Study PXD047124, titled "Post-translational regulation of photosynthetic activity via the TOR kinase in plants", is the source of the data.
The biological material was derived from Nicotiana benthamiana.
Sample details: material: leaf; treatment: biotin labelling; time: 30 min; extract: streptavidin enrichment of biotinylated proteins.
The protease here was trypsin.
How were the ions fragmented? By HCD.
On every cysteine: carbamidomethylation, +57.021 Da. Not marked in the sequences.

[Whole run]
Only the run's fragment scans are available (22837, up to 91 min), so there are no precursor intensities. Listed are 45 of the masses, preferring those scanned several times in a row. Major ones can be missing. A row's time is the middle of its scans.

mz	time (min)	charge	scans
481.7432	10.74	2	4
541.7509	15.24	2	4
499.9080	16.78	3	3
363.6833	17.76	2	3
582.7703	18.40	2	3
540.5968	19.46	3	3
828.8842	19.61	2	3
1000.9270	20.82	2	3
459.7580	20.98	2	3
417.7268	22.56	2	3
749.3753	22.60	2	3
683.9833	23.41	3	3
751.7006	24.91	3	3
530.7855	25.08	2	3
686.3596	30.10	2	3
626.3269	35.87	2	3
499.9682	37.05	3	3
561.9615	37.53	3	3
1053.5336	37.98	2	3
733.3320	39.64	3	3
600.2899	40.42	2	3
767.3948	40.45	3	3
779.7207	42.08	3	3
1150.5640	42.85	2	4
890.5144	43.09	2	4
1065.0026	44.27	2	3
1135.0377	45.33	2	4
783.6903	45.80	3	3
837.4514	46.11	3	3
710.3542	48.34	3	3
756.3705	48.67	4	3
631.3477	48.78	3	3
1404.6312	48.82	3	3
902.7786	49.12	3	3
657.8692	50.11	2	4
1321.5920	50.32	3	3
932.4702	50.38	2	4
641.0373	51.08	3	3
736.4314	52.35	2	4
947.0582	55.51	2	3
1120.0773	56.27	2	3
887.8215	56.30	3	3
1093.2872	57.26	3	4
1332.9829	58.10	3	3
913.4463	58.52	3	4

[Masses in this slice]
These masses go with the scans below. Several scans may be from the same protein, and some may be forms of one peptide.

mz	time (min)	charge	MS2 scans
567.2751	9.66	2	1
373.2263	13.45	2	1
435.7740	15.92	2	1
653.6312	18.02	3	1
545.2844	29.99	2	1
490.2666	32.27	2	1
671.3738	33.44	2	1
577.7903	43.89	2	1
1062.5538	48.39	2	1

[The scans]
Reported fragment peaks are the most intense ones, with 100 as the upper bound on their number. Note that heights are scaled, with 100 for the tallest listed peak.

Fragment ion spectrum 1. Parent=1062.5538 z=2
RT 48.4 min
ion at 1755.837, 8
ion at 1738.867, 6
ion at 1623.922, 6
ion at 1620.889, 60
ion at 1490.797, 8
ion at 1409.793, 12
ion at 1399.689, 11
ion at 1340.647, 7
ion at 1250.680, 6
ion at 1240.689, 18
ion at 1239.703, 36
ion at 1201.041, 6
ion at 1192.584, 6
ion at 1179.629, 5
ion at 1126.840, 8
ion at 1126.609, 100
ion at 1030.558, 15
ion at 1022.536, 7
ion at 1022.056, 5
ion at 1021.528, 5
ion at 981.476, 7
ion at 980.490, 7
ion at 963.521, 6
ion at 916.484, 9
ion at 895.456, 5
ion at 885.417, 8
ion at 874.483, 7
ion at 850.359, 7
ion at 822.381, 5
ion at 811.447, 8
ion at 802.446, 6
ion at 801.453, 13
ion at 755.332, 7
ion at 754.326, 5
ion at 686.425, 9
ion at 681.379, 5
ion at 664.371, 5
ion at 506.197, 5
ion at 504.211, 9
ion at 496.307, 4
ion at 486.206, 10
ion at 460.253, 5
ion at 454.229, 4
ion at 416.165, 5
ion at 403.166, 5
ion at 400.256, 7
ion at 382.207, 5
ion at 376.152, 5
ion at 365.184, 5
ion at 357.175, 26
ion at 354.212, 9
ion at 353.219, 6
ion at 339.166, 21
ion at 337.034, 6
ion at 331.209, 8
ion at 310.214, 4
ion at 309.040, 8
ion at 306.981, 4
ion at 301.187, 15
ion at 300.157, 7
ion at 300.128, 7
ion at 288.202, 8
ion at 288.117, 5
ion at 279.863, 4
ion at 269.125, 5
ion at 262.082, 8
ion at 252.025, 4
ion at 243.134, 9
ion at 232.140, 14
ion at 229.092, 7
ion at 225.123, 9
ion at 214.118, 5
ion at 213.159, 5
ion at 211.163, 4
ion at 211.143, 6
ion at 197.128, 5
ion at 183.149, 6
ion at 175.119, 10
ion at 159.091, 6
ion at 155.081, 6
Peaks accounted for: 175.119 y(1) +R; 232.140 y(2) +G; 331.209 y(3) +V; 460.253 y(4) +E; 686.425 y(6) +IL; 801.453 y(7) +D; 916.484 y(8) +D; 1126.609 y(10) +PL; 1239.703 y(11) +L; 1409.793 y(13) +GL; 1620.889 y(15) +PN; 243.134 b(2) +EI; 357.175 b(3) +N; 504.211 b(4) +M[Oxidation]; 885.417 b(8); 802.446 y(15)-NH3²⁺; 225.123 b(2)-H2O; 339.166 b(3)-H2O; 486.206 b(4)-H2O; 754.326 b(7)-H2O; 980.490 b(9)-H2O; 981.476 b(9)-NH3; 1030.558 prec-CH4SO²⁺; 183.149 int. LP-CO; 211.143 int. LP; 269.125 int. PNG; 382.207 int. PNGL
Likeliest peptide: EINM[Oxidation]PNGLLPLDDILEVGR
How sure: 0.99
Protein: Uncharacterized protein LOC104229222 (LOC104229222, A0A1U7WNG3, Nicotiana sylvestris)

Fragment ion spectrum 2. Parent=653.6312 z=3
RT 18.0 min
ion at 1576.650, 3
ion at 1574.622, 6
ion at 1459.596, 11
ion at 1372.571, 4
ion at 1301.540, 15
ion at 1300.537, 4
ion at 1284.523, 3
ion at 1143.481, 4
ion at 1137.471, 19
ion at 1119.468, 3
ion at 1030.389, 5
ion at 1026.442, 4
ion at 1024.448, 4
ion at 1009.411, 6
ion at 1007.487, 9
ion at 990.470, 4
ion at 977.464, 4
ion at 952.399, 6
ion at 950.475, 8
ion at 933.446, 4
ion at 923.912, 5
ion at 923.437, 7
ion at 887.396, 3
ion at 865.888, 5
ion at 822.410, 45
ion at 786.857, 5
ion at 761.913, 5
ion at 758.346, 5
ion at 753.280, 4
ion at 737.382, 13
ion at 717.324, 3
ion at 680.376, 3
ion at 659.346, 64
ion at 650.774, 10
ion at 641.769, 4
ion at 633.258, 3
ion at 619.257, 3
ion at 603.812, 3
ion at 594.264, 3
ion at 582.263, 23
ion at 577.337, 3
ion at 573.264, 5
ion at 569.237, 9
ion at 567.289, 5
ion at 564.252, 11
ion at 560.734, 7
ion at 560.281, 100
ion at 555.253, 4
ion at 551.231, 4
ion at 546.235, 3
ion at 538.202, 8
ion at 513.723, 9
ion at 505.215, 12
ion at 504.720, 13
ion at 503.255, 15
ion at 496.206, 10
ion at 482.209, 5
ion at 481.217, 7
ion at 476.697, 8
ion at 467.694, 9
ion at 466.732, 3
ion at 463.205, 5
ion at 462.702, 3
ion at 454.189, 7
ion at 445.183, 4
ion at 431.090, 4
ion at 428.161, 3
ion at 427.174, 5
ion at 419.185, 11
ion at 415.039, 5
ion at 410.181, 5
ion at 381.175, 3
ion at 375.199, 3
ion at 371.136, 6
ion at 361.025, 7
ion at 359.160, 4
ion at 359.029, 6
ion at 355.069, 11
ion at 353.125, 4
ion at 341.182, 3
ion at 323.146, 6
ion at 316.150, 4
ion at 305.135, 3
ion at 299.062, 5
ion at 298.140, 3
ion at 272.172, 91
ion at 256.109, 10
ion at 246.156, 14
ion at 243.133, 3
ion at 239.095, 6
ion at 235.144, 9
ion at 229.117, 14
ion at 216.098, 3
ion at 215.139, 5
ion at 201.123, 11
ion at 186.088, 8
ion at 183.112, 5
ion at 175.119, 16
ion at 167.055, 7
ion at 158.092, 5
Peaks accounted for: 175.119 y(1) +R; 272.172 y(2) +P; 758.346 y(7); 887.396 y(8) +E; 1024.448 y(9) +H; 594.264 y(10)²⁺ +Y; 1301.540 y(11) +N; 865.888 y(16)²⁺; 229.117 b(2) +ID; 316.150 b(3) +S; 786.857 b(15)²⁺; 158.092 y(1)-NH3; 1284.523 y(11)-NH3; 298.140 b(3)-H2O; 201.123 a(2); 216.098 int. SAG
Likeliest peptide: IDSAGTINYHEGNEADPR
How sure: 0.99
Protein: acid phosphatase (LOC104238243, A0A1U7XWJ3, Nicotiana sylvestris)

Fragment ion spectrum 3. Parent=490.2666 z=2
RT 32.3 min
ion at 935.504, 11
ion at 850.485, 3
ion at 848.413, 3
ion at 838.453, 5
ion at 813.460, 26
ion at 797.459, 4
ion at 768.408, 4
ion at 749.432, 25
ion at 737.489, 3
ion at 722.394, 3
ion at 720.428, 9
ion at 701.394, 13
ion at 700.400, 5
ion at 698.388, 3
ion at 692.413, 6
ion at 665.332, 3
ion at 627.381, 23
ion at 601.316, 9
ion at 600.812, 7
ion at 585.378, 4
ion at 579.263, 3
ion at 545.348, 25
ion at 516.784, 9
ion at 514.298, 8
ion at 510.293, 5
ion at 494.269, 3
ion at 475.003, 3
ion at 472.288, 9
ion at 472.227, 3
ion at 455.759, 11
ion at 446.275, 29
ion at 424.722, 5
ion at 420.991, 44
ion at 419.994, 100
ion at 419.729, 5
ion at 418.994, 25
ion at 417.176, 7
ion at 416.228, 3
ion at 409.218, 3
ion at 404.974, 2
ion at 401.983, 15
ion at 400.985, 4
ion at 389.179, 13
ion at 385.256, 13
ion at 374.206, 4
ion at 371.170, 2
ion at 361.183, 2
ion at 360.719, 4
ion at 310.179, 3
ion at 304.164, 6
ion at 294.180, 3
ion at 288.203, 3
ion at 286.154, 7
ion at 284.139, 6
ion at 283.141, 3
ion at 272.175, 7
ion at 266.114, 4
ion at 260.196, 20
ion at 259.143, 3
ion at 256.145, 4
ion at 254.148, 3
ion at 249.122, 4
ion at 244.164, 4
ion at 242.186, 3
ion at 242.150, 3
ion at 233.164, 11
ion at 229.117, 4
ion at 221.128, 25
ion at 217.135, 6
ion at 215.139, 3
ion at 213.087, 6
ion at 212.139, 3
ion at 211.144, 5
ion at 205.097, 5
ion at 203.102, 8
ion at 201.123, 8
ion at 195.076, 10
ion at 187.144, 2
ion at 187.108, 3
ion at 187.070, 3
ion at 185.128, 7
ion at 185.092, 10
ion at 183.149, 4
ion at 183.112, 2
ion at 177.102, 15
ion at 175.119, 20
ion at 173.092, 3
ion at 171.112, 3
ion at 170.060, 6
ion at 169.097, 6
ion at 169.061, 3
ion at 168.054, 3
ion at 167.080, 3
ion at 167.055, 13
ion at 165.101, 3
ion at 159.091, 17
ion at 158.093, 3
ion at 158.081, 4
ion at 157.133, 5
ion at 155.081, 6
Peaks accounted for: 260.196 y(2) +LK; 446.275 y(3) +W; 545.348 y(4) +V; 692.413 y(5) +F; 749.432 y(6) +G; 850.485 y(7) +T; 242.186 y(2)-H2O; 213.087 b(2)-H2O; 417.176 b(4)-H2O; 203.102 a(2); 159.091 Imm-W
Likeliest peptide: ETGFVWLK
How sure: 0.99
Protein: Uncharacterized protein LOC104229222 (LOC104229222, A0A1U7WNG3, Nicotiana sylvestris)

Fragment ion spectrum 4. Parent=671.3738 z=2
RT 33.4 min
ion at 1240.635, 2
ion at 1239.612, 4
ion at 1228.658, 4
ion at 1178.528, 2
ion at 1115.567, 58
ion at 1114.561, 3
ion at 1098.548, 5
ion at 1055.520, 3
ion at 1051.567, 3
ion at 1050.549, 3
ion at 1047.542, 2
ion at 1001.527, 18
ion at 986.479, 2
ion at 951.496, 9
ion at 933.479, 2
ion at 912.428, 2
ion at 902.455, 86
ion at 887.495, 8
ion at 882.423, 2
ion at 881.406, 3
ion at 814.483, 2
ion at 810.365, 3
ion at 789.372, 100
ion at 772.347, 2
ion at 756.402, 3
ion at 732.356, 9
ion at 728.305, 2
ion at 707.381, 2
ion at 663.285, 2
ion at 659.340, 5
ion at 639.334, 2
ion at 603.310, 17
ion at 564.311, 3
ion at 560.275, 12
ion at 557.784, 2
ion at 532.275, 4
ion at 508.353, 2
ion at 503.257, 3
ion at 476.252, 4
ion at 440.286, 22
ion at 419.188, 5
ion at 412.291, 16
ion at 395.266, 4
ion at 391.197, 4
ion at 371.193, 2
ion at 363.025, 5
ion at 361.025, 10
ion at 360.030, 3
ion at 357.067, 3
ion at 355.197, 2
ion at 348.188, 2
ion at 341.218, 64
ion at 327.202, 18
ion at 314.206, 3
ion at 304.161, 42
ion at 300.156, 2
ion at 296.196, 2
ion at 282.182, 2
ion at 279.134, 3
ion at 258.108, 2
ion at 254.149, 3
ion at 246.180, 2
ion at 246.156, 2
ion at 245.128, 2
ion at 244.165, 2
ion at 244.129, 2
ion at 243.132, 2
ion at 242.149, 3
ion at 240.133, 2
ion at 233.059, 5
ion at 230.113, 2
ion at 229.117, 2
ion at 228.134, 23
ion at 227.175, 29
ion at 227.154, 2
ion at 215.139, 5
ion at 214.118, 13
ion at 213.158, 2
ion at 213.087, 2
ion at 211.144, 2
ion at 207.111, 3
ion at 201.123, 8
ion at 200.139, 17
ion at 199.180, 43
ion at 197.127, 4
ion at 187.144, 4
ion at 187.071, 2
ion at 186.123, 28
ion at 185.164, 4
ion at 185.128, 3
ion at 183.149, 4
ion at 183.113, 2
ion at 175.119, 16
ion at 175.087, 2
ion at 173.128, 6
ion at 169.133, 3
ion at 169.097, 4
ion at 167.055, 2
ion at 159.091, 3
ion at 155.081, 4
Peaks accounted for: 175.119 y(1) +R; 304.161 y(2) +E; 419.188 y(3) +D; 532.275 y(4) +I; 603.310 y(5) +A; 732.356 y(6) +E; 789.372 y(7) +G; 902.455 y(8) +I; 1001.527 y(9) +V; 1115.567 y(10) +N; 1228.658 y(11) +I; 227.175 b(2) +II; 341.218 b(3) +N; 440.286 b(4) +V; 772.347 y(7)-NH3; 1098.548 y(10)-NH3; 199.180 a(2); 412.291 a(4); 185.128 int. AI; 185.164 int. VI-CO; 186.123 int. NV-CO; 187.071 int. GE; 200.139 int. IN-CO; 201.123 int. ID-CO; 213.158 int. VI; 214.118 int. NV; 228.134 int. IN; 229.117 int. ID; 258.108 int. GEA; 300.156 int. IGE; 327.202 int. INV; 371.193 int. IGEA
Likeliest peptide: IINVIGEAIDER
How sure: 0.99
Protein: ATP synthase subunit beta (LOC104222954, A0A1U7W1V5, Nicotiana sylvestris)

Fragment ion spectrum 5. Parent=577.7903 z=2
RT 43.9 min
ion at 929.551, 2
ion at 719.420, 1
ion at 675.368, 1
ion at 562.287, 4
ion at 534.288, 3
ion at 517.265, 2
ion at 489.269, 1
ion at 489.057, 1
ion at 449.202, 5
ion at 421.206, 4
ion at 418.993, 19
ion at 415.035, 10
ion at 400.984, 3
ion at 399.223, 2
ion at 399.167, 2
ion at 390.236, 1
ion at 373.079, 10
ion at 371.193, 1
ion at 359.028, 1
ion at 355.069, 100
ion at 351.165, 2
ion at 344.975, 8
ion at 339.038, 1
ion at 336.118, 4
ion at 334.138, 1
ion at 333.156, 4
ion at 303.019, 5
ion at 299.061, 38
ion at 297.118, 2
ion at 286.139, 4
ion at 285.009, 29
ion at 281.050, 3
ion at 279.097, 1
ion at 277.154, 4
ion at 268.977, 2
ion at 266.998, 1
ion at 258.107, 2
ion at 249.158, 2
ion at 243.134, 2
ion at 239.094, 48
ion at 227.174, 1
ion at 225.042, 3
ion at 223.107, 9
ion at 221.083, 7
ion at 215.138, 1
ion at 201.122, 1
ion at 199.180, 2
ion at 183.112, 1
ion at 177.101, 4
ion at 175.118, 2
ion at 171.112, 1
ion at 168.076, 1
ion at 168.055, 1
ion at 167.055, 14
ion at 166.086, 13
Peaks accounted for: 166.086 y(1) +F; 223.107 y(2) +G; 351.165 y(3) +Q; 171.112 b(2) +LG; 286.139 b(3) +D; 449.202 b(4) +Y; 562.287 b(5) +L; 675.368 b(6) +L; 333.156 y(3)-H2O; 334.138 y(3)-NH3; 421.206 a(4); 534.288 a(5)
Likeliest peptide: LGDYLLEQGF
How sure: 0.90
Protein: Profilin (LOC104226181, A0A1U7WGL4, Nicotiana sylvestris)

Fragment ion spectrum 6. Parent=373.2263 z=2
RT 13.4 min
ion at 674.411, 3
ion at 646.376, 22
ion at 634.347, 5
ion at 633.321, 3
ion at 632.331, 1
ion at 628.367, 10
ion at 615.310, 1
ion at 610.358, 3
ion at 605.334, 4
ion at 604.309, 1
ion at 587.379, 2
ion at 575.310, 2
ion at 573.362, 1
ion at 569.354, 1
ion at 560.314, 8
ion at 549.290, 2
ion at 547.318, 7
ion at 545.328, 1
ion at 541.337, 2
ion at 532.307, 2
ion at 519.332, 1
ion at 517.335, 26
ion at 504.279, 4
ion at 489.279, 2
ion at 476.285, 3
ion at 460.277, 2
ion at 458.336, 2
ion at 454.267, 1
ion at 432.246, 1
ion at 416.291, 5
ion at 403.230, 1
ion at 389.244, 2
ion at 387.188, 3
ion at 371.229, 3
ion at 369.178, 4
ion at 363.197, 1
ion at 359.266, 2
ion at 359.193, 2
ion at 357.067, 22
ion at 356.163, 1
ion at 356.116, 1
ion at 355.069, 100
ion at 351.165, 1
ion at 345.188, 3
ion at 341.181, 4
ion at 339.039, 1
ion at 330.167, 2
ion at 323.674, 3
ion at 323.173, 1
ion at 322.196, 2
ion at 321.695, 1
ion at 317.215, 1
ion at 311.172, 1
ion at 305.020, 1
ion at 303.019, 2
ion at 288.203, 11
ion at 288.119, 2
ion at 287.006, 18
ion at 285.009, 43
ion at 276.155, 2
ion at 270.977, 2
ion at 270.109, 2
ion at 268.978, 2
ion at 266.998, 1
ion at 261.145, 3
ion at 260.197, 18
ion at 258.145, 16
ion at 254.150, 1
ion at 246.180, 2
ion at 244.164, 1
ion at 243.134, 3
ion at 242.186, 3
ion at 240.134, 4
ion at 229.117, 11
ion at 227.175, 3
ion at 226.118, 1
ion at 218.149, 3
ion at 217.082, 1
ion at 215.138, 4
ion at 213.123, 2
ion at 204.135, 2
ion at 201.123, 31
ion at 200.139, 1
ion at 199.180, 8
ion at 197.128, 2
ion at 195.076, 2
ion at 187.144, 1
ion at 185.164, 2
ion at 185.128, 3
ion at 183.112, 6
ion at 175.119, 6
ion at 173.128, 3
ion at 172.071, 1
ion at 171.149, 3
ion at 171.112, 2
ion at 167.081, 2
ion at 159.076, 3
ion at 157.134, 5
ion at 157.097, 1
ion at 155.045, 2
Peaks accounted for: 260.197 y(2) +LK; 359.266 y(3) +V; 416.291 y(4) +G; 517.335 y(5) +T; 646.376 y(6) +E; 229.117 b(2) +VE; 330.167 b(3) +T; 387.188 b(4) +G; 242.186 y(2)-H2O; 628.367 y(6)-H2O; 369.178 b(4)-H2O; 201.123 a(2); 359.193 a(4); 240.134 int. TGV-H2O; 258.145 int. TGV; 270.109 int. ETG-H2O; 288.119 int. ETG; 371.229 int. TGVL
Likeliest peptide: VETGVLK
How sure: 0.60
Alternatives: none of these (confidence 0.40)

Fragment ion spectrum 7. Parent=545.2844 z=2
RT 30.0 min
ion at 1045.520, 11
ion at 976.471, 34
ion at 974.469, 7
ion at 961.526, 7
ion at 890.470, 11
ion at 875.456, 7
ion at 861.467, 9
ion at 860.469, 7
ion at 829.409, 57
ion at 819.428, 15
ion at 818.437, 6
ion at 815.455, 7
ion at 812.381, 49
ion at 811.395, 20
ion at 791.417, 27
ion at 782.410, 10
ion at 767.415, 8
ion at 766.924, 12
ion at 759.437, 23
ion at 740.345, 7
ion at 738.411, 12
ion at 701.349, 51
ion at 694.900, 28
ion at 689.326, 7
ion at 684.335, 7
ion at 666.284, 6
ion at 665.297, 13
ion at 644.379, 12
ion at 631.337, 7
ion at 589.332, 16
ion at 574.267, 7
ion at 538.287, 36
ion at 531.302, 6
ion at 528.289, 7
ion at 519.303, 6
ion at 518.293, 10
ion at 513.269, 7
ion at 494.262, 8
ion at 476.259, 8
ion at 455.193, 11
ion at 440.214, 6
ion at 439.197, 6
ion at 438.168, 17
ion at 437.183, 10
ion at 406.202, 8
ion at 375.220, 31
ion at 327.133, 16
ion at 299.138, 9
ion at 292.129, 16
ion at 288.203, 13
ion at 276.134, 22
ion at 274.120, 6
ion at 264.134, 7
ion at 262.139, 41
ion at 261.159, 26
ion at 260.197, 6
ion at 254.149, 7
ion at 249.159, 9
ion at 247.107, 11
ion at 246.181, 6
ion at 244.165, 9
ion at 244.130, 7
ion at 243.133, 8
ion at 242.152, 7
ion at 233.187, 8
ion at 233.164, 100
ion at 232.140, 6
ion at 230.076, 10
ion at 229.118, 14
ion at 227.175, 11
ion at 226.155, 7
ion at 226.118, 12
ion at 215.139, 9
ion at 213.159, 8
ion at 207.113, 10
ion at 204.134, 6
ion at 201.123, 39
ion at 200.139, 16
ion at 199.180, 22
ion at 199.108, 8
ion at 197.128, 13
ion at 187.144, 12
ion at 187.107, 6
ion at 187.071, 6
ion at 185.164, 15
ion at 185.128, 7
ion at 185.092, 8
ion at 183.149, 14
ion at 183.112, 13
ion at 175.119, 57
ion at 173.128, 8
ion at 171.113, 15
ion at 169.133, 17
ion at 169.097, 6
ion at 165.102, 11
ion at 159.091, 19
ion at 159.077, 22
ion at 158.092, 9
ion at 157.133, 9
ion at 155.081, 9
Peaks accounted for: 262.139 y(2) +DK; 375.220 y(3) +L; 538.287 y(4) +Y; 701.349 y(5) +Y; 829.409 y(6) +Q; 976.471 y(7) +F; 261.159 b(2) +LF; 244.130 y(2)-H2O; 812.381 y(6)-NH3; 406.202 y(6)-H2O²⁺; 811.395 b(6)-NH3; 233.164 a(2); 439.197 int. FQY; 440.214 int. YYL; 455.193 int. QYY
Likeliest peptide: LFQYYLDK
How sure: 0.99
Protein: Protein RER1 (LOC104217868, A0A1U7VX20, Nicotiana sylvestris)

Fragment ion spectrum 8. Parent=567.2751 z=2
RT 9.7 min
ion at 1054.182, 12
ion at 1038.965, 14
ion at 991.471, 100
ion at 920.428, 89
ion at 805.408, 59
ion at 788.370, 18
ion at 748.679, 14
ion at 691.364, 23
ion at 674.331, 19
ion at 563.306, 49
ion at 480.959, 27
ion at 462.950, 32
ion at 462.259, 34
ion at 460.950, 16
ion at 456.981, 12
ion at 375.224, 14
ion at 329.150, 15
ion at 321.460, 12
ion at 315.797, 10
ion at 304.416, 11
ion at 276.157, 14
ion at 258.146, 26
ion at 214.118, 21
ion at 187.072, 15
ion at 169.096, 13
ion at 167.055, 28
Peaks accounted for: 276.157 y(2) +EK; 375.224 y(3) +V; 462.259 y(4) +S; 563.306 y(5) +T; 691.364 y(6) +Q; 805.408 y(7) +N; 920.428 y(8) +D; 991.471 y(9) +A; 214.118 b(3) +AAA; 329.150 b(4) +D; 258.146 y(2)-H2O; 674.331 y(6)-NH3; 788.370 y(7)-NH3; 187.072 int. AD
Likeliest peptide: AAADNQTSVEK
How sure: 0.99
Protein: Probable methionine--tRNA ligase (LOC104228063, A0A1U7WWZ6, Nicotiana sylvestris)

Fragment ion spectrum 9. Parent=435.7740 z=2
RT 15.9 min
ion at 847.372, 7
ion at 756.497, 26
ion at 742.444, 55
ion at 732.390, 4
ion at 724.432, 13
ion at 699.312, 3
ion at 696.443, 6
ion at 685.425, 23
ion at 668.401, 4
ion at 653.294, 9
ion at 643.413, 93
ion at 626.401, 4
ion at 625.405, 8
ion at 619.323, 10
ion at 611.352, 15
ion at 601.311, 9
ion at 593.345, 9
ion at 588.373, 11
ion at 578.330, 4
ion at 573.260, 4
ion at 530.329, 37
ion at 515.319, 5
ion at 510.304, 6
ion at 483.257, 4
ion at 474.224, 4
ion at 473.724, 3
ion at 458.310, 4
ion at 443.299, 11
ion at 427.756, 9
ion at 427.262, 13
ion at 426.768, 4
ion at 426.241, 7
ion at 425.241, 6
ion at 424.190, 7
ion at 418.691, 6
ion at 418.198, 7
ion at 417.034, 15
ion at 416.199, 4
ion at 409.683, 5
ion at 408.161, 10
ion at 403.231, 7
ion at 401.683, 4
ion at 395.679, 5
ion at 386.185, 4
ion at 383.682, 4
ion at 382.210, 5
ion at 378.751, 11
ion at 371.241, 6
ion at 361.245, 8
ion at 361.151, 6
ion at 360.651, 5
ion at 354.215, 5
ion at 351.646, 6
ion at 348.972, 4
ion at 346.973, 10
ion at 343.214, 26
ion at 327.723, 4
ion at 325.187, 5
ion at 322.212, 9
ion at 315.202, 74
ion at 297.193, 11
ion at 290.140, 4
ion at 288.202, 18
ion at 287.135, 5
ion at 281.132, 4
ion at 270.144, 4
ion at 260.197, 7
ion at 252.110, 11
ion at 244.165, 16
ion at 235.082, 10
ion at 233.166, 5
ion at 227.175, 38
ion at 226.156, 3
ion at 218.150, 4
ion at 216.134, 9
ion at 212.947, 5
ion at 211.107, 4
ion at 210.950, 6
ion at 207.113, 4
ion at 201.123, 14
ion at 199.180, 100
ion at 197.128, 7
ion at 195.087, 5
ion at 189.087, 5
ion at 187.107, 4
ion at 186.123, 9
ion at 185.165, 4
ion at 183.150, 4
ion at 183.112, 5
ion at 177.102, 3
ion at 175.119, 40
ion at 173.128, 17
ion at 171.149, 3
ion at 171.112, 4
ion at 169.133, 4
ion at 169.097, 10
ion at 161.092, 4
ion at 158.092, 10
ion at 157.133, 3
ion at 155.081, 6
Peaks accounted for: 260.197 y(2) +IK; 361.245 y(3) +T; 588.373 y(6) +GGI; 685.425 y(7) +P; 343.214 y(7)²⁺; 742.444 y(8) +G; 186.123 b(2) +KG; 510.304 b(6); 611.352 b(7) +T; 724.432 b(8) +I; 668.401 y(7)-NH3; 169.097 b(2)-NH3; 593.345 b(7)-H2O; 696.443 a(8); 426.768 prec-H2O²⁺; 427.262 prec-NH3²⁺
Likeliest peptide: KGPGGITIK
How sure: 0.98
Protein: Profilin (LOC104226181, A0A1U7WGL4, Nicotiana sylvestris)

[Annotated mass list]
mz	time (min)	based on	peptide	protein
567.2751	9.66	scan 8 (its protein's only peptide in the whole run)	AAADNQTSVEK	Probable methionine--tRNA ligase (A0A1U7WWZ6) (rests on one peptide)
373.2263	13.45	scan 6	VETGVLK (uncertain)	-
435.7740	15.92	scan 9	KGPGGITIK	Profilin (A0A1U7WGL4)
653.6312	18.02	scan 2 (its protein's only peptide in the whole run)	IDSAGTINYHEGNEADPR	acid phosphatase (A0A1U7XWJ3) (rests on one peptide)
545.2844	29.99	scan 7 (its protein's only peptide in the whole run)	LFQYYLDK	Protein RER1 (A0A1U7VX20) (rests on one peptide)
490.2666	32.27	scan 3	ETGFVWLK	Uncharacterized protein LOC104229222 (A0A1U7WNG3)
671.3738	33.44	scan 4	IINVIGEAIDER	ATP synthase subunit beta (A0A1U7W1V5)
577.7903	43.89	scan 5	LGDYLLEQGF	Profilin (A0A1U7WGL4)
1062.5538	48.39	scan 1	EINM[Oxidation]PNGLLPLDDILEVGR	Uncharacterized protein LOC104229222 (A0A1U7WNG3)

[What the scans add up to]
- Scans 1 and 3: 2 peptides of Uncharacterized protein LOC104229222 (LOC104229222, A0A1U7WNG3, Nicotiana sylvestris). These scans cover residues 33-51 and 54-61 of its 153 residues.
- Scans 5 and 9: 2 peptides of Profilin (LOC104226181, A0A1U7WGL4, Nicotiana sylvestris). These scans cover residues 87-95 and 122-131 of its 131 residues.